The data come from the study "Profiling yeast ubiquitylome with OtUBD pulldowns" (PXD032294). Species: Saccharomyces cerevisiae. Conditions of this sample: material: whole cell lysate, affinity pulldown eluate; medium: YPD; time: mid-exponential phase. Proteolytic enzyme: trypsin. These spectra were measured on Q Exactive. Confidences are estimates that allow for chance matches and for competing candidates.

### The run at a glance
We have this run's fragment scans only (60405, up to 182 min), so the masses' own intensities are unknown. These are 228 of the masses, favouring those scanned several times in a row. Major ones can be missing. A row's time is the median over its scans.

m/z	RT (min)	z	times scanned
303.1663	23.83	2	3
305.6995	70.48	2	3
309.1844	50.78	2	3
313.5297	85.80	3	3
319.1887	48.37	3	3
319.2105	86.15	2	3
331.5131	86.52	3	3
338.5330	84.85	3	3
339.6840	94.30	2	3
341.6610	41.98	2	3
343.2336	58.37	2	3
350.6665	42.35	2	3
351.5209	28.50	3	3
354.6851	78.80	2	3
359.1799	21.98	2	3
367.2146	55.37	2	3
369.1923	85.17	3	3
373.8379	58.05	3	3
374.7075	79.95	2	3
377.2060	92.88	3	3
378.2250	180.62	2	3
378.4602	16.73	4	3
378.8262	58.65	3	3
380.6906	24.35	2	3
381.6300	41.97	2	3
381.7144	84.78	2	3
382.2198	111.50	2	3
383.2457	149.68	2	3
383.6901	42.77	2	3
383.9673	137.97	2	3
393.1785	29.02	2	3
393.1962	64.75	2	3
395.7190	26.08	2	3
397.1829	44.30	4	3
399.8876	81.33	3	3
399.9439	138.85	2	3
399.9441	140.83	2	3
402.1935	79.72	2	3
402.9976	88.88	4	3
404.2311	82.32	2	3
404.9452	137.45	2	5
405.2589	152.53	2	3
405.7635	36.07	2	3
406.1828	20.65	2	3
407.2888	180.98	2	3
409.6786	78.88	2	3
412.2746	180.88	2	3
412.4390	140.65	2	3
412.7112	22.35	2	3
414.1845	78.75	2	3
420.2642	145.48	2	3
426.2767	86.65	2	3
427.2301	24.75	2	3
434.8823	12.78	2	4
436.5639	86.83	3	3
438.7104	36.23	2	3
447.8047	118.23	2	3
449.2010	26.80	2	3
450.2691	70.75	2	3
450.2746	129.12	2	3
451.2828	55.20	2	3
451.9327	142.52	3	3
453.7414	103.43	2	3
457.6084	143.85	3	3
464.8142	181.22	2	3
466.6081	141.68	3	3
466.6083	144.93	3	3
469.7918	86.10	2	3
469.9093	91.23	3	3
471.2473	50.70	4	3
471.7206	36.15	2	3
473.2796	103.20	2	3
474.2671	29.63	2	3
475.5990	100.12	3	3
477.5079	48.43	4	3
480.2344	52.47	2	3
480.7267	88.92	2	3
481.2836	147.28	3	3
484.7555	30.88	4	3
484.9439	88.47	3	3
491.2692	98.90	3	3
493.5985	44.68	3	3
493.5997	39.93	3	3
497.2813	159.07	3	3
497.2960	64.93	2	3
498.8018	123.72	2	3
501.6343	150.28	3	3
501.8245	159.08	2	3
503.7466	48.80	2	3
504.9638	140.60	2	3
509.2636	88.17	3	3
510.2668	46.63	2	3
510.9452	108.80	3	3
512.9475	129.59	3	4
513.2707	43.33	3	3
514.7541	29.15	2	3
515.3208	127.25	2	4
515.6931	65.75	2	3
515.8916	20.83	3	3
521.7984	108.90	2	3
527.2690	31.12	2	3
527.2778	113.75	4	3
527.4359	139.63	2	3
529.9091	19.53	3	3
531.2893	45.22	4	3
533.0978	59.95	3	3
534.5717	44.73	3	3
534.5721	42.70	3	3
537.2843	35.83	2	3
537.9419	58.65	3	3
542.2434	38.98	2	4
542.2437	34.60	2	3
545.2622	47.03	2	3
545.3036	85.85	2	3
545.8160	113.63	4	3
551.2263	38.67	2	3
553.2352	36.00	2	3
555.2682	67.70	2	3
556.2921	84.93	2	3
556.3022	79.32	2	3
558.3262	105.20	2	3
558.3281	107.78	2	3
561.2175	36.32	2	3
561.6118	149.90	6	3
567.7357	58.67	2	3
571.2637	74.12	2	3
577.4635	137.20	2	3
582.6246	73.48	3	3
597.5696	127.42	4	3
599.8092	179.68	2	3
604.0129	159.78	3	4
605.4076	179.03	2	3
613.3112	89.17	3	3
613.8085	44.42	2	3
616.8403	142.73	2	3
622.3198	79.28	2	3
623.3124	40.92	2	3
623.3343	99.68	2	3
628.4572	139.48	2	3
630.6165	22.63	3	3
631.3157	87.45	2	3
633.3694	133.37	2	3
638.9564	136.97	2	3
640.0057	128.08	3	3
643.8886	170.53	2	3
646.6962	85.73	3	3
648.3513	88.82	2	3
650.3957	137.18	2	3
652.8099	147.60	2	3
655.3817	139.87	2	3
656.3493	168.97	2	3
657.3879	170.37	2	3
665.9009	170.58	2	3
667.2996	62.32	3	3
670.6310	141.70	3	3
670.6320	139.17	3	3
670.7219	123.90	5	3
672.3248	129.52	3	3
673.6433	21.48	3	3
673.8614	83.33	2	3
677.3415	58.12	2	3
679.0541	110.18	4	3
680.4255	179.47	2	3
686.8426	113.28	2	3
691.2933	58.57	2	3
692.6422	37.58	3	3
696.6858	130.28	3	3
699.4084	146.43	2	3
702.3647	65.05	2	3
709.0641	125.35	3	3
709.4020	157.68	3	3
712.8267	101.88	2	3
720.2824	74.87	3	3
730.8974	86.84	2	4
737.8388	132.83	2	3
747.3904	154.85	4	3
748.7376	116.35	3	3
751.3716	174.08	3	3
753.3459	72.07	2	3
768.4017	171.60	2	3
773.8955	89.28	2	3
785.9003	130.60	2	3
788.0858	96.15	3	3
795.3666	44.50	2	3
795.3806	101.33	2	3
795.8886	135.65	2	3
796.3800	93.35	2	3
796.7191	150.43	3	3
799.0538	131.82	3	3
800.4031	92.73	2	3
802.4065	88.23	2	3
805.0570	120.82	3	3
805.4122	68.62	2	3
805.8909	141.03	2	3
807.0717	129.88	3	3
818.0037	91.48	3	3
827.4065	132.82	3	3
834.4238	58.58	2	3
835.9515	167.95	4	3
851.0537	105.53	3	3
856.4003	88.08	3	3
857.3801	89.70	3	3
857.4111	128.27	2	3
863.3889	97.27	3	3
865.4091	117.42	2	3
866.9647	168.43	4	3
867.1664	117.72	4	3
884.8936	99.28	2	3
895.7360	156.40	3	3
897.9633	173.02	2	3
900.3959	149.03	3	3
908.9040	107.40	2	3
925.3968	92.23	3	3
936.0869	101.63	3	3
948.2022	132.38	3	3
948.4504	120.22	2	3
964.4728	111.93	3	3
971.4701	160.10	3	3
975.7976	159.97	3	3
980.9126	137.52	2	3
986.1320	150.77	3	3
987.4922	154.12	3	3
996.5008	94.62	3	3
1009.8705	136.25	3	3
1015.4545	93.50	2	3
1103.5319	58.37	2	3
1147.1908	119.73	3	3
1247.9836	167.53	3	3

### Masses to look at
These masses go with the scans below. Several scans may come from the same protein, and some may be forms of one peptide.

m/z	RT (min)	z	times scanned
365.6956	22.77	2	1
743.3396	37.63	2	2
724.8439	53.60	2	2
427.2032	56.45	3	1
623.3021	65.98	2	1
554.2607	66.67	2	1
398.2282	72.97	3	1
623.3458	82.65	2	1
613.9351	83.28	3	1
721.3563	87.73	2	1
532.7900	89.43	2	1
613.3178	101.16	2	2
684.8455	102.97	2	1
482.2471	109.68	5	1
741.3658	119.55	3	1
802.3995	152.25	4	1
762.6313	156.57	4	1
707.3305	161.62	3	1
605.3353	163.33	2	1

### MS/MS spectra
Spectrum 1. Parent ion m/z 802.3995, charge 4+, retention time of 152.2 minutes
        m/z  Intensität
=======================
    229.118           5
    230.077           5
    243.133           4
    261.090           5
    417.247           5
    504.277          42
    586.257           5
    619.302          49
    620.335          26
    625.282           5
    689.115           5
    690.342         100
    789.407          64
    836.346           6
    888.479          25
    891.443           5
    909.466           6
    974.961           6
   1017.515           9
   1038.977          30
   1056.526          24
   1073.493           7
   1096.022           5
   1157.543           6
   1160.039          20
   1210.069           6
Fragment annotation:
690.34	y6
789.41	y7
619.30	y5
504.28	y4
1038.98	b18(2+)
888.48	y8
1160.04	b20(2+)
1017.52	y9
1073.49	b9-18
836.35	b6
229.12	internal-DI
417.25	y3
243.13	internal-EL
Candidate sequences:
1. WNEKYDIAAASLANREDELEVVADSIER (90%)
From: Phospholipid-transporting ATPase DNF1 (DNF1, P32660)

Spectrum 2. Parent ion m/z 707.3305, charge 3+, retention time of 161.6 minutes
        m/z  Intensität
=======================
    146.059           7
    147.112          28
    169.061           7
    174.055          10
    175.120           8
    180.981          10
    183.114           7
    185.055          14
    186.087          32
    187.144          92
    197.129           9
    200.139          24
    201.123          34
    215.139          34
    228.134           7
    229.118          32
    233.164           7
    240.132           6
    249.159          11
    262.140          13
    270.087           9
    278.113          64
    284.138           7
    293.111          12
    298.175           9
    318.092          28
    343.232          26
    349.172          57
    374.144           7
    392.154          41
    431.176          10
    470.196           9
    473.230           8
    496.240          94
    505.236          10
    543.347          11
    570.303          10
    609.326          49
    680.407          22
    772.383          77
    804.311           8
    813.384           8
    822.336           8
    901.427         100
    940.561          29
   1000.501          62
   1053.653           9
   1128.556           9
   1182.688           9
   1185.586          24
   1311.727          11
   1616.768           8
Fragment annotation:
901.43	y7
496.24	y4
772.38	y6
278.11	b2
1000.50	y8
349.17	y3
609.33	y5
392.15	b3
201.12	internal-IS
229.12	internal-DL
186.09	internal-GQ
147.11	y1
318.09	internal-SDD
200.14	internal-NI-28
1185.59	y10
262.14	y2
293.11	internal-EY
431.18	internal-ISDD
505.24	b4
1128.56	y9
804.31	b7-18
822.34	b7
228.13	internal-NI
374.14	b3-18
183.11	internal-IS-18
Candidate sequences:
1. SW(+3.99)NISDDLGQVEYIFSDK (90%)
From: Phospholipid-transporting ATPase DNF1 (DNF1, P32660)

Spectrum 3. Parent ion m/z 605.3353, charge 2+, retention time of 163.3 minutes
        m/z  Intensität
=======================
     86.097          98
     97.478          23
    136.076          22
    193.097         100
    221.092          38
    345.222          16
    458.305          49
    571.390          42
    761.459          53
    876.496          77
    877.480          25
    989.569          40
Fragment annotation:
193.10	a2
86.10	immonium L/I
876.50	y7
761.46	y6
458.31	y4
571.39	y5
989.57	y8
221.09	b2
136.08	immonium Y
345.22	y3
Candidate sequences:
1. GYLDW(+3.99)LLGLR (90%)
From: Aromatic/aminoadipate aminotransferase 1 (ARO8, P53090)

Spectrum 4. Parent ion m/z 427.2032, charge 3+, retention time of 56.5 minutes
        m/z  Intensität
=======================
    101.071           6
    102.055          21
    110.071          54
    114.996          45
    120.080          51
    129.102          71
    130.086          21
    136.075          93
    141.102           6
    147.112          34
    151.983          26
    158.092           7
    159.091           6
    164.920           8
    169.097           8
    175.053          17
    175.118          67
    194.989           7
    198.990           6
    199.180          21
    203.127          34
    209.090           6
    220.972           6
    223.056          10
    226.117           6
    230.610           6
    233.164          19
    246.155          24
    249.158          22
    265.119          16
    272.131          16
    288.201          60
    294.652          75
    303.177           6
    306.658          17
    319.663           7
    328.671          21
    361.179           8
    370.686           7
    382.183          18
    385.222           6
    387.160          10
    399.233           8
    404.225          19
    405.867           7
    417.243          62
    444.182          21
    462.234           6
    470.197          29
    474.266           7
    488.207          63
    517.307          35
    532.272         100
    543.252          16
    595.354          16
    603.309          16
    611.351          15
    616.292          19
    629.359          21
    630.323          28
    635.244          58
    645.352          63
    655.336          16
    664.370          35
Fragment annotation:
532.27	y4
175.12	y1
488.21	b4
645.35	y5
417.24	y3
288.20	y2
635.24	b5
470.20	b4-18
102.06	immonium E
272.13	b2
387.16	b3
399.23	y3-18
158.09	y1-17
405.87	precursor-64(3+)
Candidate sequences:
1. DRDTM(+15.99)IDELR (99%)
From: Phospholipid-transporting ATPase DNF1 (DNF1, P32660)

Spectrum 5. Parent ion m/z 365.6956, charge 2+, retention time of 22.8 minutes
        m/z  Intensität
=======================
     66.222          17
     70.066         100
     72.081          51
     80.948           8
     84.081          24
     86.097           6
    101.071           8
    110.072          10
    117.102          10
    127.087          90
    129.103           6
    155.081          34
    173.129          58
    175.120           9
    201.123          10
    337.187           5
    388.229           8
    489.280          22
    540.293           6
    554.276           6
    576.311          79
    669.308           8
Fragment annotation:
70.07	immonium P
127.09	a2
576.31	y5
72.08	immonium V
155.08	b2
489.28	y4
175.12	y1
388.23	y3
337.19	y6(2+)
Candidate sequences:
1. GPSTNVR (99%)
From: Phospholipid-transporting ATPase DNF1 (DNF1, P32660)

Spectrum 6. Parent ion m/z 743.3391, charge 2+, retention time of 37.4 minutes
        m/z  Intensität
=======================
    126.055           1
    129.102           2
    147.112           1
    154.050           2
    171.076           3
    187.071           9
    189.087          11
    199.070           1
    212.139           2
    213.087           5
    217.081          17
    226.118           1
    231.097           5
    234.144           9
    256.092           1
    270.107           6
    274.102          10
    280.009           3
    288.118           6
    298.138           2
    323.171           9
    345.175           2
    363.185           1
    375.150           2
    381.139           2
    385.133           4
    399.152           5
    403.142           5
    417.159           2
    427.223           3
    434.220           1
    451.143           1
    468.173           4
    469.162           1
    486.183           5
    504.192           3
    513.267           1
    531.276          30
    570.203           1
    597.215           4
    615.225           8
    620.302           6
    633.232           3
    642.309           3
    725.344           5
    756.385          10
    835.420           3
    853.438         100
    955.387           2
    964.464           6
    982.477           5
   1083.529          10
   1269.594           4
Fragment annotation:
853.44	y8
531.28	y5
217.08	b2
189.09	a2
274.10	b3
1083.53	y10
756.39	y7
323.17	internal-PPQ
187.07	internal-EG
234.14	y2
615.23	b6-18
288.12	internal-GET
270.11	internal-GET-18
620.30	internal-PPQPAE
964.46	y9-18
486.18	b5-18
403.14	b4
231.10	internal-ET
982.48	y9
213.09	internal-ET-18
385.13	b4-18
1269.59	y12
504.19	b5
633.23	b6
427.22	y8(2+)
642.31	y6-17
835.42	y8-18
375.15	a4
129.10	y1-18
417.16	internal-EGET
345.18	y3-18
955.39	b9
298.14	internal-PAE
363.19	y3
256.09	b3-18
226.12	internal-PQ
147.11	y1
513.27	y5-18
434.22	y4
199.07	b2-18
Candidate sequences:
1. SEGETEPPQPAESK (99%)
From: Aromatic/aminoadipate aminotransferase 1 (ARO8, P53090)

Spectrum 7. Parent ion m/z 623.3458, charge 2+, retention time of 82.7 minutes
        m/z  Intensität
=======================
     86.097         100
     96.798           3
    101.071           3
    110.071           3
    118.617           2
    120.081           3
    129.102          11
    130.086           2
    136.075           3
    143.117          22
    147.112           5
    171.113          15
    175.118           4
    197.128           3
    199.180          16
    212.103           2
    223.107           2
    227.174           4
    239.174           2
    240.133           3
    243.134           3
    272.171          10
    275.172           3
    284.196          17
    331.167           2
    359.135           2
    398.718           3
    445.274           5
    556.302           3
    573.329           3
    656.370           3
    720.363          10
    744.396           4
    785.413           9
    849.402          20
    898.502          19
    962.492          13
Fragment annotation:
86.10	immonium L/I
143.12	a2
849.40	y7
284.20	b3
199.18	internal-LI-28
171.11	b2
962.49	y8
129.10	y1-18
720.36	y6
785.41	y7-64
445.27	y4
147.11	y1
227.17	internal-LI
243.13	internal-IE
275.17	y2
101.07	immonium Q
573.33	y5
656.37	y6-64
556.30	y5-17
130.09	y1-17
Candidate sequences:
1. GLIIEM(+15.99)QGIQK (99%)
From: Phospholipid-transporting ATPase DNF1 (DNF1, P32660)

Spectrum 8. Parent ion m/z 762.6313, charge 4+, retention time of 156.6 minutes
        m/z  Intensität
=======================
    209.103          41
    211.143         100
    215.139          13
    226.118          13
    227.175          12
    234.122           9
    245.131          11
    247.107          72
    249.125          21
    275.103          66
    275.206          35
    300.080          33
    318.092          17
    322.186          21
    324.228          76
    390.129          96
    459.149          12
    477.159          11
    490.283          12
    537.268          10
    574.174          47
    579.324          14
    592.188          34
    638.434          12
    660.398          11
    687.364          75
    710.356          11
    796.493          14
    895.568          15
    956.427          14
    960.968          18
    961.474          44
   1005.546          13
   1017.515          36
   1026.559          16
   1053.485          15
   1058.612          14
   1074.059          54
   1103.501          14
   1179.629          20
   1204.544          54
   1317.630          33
Fragment annotation:
390.13	b3
324.23	internal-PLL
247.11	a2
275.10	b2
1074.06	y18(2+)
574.17	b5-18
1017.52	y17(2+)
275.21	y2
592.19	b5
300.08	internal-DSD-18
960.97	y16(2+)
318.09	internal-DSD
459.15	b4-18
638.43	y5
477.16	b4
Candidate sequences:
1. (-17.03)-QYDSDVPLLLMNSFNTDKDTEHLIKK (90%)
From: UTP--glucose-1-phosphate uridylyltransferase (UGP1, P32861)

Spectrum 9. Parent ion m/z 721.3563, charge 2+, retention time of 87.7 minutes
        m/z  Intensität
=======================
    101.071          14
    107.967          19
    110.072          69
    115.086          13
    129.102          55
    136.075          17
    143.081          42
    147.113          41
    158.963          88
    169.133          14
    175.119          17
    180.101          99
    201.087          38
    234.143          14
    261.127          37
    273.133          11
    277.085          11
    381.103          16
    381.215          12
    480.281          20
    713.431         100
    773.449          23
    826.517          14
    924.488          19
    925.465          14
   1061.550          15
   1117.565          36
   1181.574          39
Fragment annotation:
129.10	y1-18
147.11	y1
1181.57	y10
261.13	b2
480.28	y4
924.49	y8
234.14	y2
101.07	immonium Q
381.22	y3
Candidate sequences:
1. IM(+15.99)EQSPM(+15.99)IVFSK (99%)
From: Monothiol glutaredoxin-7 (GRX7, P38068)

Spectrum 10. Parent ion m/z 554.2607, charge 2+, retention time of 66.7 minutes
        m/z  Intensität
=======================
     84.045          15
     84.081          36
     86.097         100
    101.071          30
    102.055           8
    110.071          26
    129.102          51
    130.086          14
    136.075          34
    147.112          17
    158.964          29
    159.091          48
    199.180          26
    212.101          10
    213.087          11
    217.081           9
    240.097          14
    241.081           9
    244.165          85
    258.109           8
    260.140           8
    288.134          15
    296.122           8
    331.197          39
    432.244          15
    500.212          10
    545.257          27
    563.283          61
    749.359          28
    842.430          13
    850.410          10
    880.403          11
Fragment annotation:
244.17	y2
563.28	y5
129.10	y1-18
159.09	immonium W
331.20	y3
84.08	immonium K-17
101.07	a1
749.36	y6
545.26	precursor-18(2+)
147.11	y1
432.24	y4
84.05	immonium E-18
288.13	internal-TW
240.10	b2-18
130.09	y1-17
850.41	y7
241.08	b2-17
260.14	internal-TW-28
258.11	b2
102.06	immonium E
Candidate sequences:
1. QETWMTSPK (99%)
From: Phospholipid-transporting ATPase DNF1 (DNF1, P32660)

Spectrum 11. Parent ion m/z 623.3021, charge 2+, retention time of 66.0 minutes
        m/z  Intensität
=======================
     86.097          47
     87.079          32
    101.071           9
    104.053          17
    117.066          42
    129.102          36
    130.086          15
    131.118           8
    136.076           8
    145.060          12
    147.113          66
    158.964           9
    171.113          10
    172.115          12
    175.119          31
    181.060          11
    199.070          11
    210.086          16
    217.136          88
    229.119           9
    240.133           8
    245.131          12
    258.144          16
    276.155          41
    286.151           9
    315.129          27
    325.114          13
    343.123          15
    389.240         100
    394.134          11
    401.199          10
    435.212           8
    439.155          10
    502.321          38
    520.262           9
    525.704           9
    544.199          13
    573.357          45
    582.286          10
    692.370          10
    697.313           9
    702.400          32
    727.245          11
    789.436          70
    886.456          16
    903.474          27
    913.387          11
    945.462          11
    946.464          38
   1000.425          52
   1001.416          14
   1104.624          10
Fragment annotation:
389.24	y3
789.44	y7
147.11	y1
86.10	immonium L/I
573.36	y5
117.07	internal-SG-28
276.16	y2
502.32	y4
129.10	y1-18
702.40	y6
903.47	y8
315.13	a4
886.46	y8-17
258.14	y2-18
130.09	y1-17
343.12	b4
325.11	b4-18
544.20	b6
145.06	internal-SG
181.06	b2-18
199.07	b2
727.25	b8-17
439.16	b5-18
401.20	internal-SEAI
101.07	immonium Q
Candidate sequences:
1. (-17.03)-QSGSNSEAILEK (99%)
From: Phospholipid-transporting ATPase DNF1 (DNF1, P32660)

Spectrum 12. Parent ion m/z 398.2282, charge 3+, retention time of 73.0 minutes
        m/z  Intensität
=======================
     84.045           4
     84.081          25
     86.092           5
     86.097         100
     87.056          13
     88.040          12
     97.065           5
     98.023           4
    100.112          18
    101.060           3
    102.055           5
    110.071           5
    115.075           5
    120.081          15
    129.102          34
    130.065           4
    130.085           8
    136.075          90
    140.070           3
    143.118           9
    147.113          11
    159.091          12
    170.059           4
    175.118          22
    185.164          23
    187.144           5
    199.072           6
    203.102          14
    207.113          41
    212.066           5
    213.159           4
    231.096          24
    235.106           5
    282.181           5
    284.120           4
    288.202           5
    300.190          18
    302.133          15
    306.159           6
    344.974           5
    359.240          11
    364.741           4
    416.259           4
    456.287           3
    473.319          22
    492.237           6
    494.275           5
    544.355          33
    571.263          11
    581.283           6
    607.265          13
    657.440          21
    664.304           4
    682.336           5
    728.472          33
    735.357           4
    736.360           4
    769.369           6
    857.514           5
Fragment annotation:
86.10	immonium L/I
136.08	immonium Y
207.11	a2
129.10	y1-18
544.36	y5
728.47	y7
84.08	immonium K-17
231.10	internal-TE
473.32	y4
657.44	y6
302.13	internal-TEA
203.10	internal-TE-28
147.11	y1
130.09	y1-17
102.06	immonium E
857.51	y8
235.11	b2
364.74	y7(2+)
84.05	immonium E-18
456.29	y4-17
Candidate sequences:
1. AYTEALAGLRK (99%)
From: Phospholipid-transporting ATPase DNF1 (DNF1, P32660) (or a close relative)

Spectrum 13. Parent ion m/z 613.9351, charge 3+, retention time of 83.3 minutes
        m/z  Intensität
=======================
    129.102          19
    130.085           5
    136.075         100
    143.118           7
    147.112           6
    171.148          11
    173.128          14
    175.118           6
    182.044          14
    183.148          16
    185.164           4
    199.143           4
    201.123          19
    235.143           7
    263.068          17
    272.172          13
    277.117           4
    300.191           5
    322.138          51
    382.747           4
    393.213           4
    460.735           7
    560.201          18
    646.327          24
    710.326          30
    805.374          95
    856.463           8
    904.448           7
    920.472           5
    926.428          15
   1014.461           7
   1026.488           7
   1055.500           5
Fragment annotation:
136.08	immonium Y
710.33	y5
646.33	y5-64
263.07	b2
272.17	y2
856.46	y7-64
460.74	y7(2+)
175.12	y1
Candidate sequences:
1. DM(+15.99)IDEEGNPIM(+15.99)QYPR (90%)
From: Phospholipid-transporting ATPase DNF1 (DNF1, P32660)

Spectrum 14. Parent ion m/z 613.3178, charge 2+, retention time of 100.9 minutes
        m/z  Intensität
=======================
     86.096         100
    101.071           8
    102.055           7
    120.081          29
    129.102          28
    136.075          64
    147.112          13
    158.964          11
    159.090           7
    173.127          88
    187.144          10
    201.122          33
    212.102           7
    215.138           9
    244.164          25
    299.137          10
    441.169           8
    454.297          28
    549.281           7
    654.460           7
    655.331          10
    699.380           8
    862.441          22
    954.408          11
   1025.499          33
Fragment annotation:
86.10	immonium L/I
173.13	a2
136.08	immonium Y
201.12	b2
1025.50	y8
129.10	y1-18
454.30	y4
244.16	y2
862.44	y7
147.11	y1
699.38	y6
Candidate sequences:
1. TVYYNMPLPK (99%)
From: Phospholipid-transporting ATPase DNF1 (DNF1, P32660)

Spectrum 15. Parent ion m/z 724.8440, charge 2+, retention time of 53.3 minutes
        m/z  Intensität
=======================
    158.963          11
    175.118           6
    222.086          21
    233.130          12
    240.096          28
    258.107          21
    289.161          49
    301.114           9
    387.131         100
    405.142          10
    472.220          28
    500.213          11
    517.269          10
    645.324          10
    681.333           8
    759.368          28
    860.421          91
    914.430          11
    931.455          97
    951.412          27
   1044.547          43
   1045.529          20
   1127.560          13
Fragment annotation:
387.13	b3-18
931.46	y8
860.42	y7
289.16	y2
1044.55	y9
240.10	b2-18
759.37	y6
258.11	b2
500.21	b4-18
914.43	y8-17
645.32	y5
405.14	b3
517.27	y4
175.12	y1
Candidate sequences:
1. EQM(+15.99)IATNQLDNR (99%)
From: Phospholipid-transporting ATPase DNF1 (DNF1, P32660)

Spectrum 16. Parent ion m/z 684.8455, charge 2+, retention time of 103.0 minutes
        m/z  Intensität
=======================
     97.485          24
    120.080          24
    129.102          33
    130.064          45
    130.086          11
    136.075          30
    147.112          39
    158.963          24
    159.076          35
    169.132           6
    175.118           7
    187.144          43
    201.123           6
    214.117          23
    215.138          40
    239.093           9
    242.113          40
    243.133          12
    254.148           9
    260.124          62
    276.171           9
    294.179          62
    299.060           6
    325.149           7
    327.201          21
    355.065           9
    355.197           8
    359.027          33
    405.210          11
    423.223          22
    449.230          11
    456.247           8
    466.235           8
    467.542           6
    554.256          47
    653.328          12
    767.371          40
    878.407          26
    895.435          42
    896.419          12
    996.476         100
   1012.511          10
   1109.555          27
Fragment annotation:
996.48	y8
260.12	b3
294.18	y2
554.26	y4
187.14	internal-TL-28
895.44	y7
767.37	y6
215.14	internal-TL
242.11	b3-18
147.11	y1
159.08	b2
129.10	y1-18
1109.56	y9
878.41	y7-17
120.08	immonium F
214.12	internal-NV
423.22	y3
653.33	y5
405.21	y3-18
130.09	y1-17
276.17	y2-18
456.25	b5-18
355.20	b4-18
Candidate sequences:
1. TGTLTQNVMEFK (99%)
From: Phospholipid-transporting ATPase DNF1 (DNF1, P32660) (or a close relative)

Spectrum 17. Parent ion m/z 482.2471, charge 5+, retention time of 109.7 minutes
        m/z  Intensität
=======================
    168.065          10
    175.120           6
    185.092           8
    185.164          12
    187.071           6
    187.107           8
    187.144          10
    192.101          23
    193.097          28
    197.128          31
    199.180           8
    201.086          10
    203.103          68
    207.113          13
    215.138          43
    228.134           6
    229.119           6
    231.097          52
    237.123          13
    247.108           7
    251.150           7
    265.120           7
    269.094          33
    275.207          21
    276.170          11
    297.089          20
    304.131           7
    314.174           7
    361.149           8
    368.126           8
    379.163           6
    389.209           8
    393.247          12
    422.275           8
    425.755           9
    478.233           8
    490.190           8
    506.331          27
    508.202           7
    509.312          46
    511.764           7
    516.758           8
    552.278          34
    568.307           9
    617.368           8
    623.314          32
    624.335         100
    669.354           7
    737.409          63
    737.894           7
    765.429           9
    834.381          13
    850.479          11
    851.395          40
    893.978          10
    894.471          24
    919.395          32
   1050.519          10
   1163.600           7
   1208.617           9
Fragment annotation:
624.34	y5
737.41	y6
509.31	y4
275.21	y2
893.98	y15(2+)
425.76	y7(2+)
1208.62	y10
422.28	y3
490.19	b5-18
361.15	b4-18
478.23	internal-DSFK
314.17	internal-EIA
508.20	b5
379.16	b4
Candidate sequences:
1. GGYTEIAELHKNDELLDSFKK (99%)
From: Monothiol glutaredoxin-7 (GRX7, P38068)

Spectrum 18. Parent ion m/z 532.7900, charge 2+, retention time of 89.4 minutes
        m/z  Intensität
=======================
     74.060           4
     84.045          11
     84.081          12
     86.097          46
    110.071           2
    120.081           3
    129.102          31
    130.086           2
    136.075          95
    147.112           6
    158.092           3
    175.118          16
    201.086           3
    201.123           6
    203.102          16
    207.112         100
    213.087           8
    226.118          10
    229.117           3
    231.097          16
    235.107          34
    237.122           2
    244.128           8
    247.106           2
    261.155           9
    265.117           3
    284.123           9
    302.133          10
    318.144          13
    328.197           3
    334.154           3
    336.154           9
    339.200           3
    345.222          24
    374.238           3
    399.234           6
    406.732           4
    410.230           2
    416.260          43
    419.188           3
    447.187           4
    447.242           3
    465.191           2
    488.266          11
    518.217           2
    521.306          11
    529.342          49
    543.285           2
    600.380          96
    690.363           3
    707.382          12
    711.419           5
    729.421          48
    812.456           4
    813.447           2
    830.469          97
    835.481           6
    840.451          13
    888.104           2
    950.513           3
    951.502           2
Compared with scan 12, this peptide measures about 128.10 Da lighter. Recurring here: that scan's b2. Shifted by that mass: that scan's y4 to 345.22 (y3 here), y5 to 416.26 (y4 here), y6 to 529.34 (y5 here), y7 to 600.38 (y6 here), y8 to 729.42 (y7 here).
Fragment annotation:
207.11	a2
830.47	y8
600.38	y6
136.08	immonium Y
529.34	y5
729.42	y7
86.10	immonium L/I
416.26	y4
235.11	b2
345.22	y3
203.10	internal-TE-28
231.10	internal-TE
175.12	y1
318.14	b3-18
84.05	immonium E-18
488.27	y9-18(2+)
302.13	internal-TEA
336.15	b3
284.12	internal-TEA-18
213.09	internal-TE-18
399.23	y4-17
711.42	y7-18
447.19	b4-18
74.06	immonium T
812.46	y8-18
406.73	y8-18(2+)
265.12	internal-YT
328.20	y3-17
201.09	internal-EA
158.09	y1-17
465.19	b4
813.45	y8-17
247.11	internal-YT-18
518.22	b5-18
237.12	internal-YT-28
Candidate sequences:
1. AYTEALAGLR (99%)
From: Phospholipid-transporting ATPase DNF1 (DNF1, P32660) (or a close relative)

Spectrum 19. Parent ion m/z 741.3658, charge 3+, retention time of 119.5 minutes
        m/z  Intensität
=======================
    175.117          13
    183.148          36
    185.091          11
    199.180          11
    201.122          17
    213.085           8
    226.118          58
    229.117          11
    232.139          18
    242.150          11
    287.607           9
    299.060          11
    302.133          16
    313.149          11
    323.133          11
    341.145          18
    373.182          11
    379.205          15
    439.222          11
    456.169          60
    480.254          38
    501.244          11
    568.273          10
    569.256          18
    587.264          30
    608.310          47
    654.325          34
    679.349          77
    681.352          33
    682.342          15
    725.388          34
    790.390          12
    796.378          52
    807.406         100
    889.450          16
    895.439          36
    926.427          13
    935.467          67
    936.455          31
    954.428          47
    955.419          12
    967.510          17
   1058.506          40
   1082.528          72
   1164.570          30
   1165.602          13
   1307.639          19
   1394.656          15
Fragment annotation:
807.41	y7
679.35	y6
1082.53	y9
935.47	y8
456.17	b4-18
226.12	internal-PQ
608.31	y5
480.25	y4
654.33	y11(2+)
587.26	b5
1307.64	y11
232.14	y2
341.15	b3-18
569.26	b5-18
201.12	internal-DL-28
379.21	y3
682.34	b6-18
1394.66	y12
175.12	y1
790.39	y7-17
313.15	internal-QSP
229.12	internal-DL
501.24	internal-PQFQ
373.18	internal-PQF
185.09	internal-SP
242.15	internal-LQ
213.09	b2-18
Candidate sequences:
1. ETQDLLQSPQFQQAQTFGR (99%)
From: Phospholipid-transporting ATPase DNF1 (DNF1, P32660)

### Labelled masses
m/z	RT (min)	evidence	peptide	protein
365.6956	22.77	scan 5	GPSTNVR	DNF1
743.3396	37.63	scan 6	SEGETEPPQPAESK	ARO8
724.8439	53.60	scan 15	EQM(+15.99)IATNQLDNR	DNF1
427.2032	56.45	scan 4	DRDTM(+15.99)IDELR	DNF1
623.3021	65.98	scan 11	(-17.03)-QSGSNSEAILEK	DNF1
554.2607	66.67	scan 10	QETWMTSPK	DNF1
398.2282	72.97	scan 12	AYTEALAGLRK	DNF1 (or a close relative)
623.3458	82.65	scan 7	GLIIEM(+15.99)QGIQK	DNF1
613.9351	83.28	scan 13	DM(+15.99)IDEEGNPIM(+15.99)QYPR	DNF1
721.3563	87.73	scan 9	IM(+15.99)EQSPM(+15.99)IVFSK	GRX7
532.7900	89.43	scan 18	AYTEALAGLR	DNF1 (or a close relative)
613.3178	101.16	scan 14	TVYYNMPLPK	DNF1
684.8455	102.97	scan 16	TGTLTQNVMEFK	DNF1 (or a close relative)
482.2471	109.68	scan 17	GGYTEIAELHKNDELLDSFKK	GRX7
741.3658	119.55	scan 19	ETQDLLQSPQFQQAQTFGR	DNF1
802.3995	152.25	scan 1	WNEKYDIAAASLANREDELEVVADSIER	DNF1
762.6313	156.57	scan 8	(-17.03)-QYDSDVPLLLMNSFNTDKDTEHLIKK	UGP1
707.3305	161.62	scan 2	SW(+3.99)NISDDLGQVEYIFSDK	DNF1
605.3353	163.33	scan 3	GYLDW(+3.99)LLGLR	ARO8

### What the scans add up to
- Scans 1, 2, 4, 5, 7, 10, 11, 12, 13, 14, 15, 16, 18 and 19: 14 peptides of Phospholipid-transporting ATPase DNF1 (DNF1, P32660). These scans cover residues 169-193, 651-680, 692-702, 722-731, 822-832, 884-895, 926-953, 1490-1524 and 1532-1543 of its 1571 residues. 3 of the peptides could also come from a close relative.
- Scans 3 and 6: 2 peptides of Aromatic/aminoadipate aminotransferase 1 (ARO8, P53090). These scans cover residues 356-365 and 446-459 of its 500 residues.
- Scans 9 and 17: 2 peptides of Monothiol glutaredoxin-7 (GRX7, P38068). These scans cover residues 94-105 and 166-186 of its 203 residues.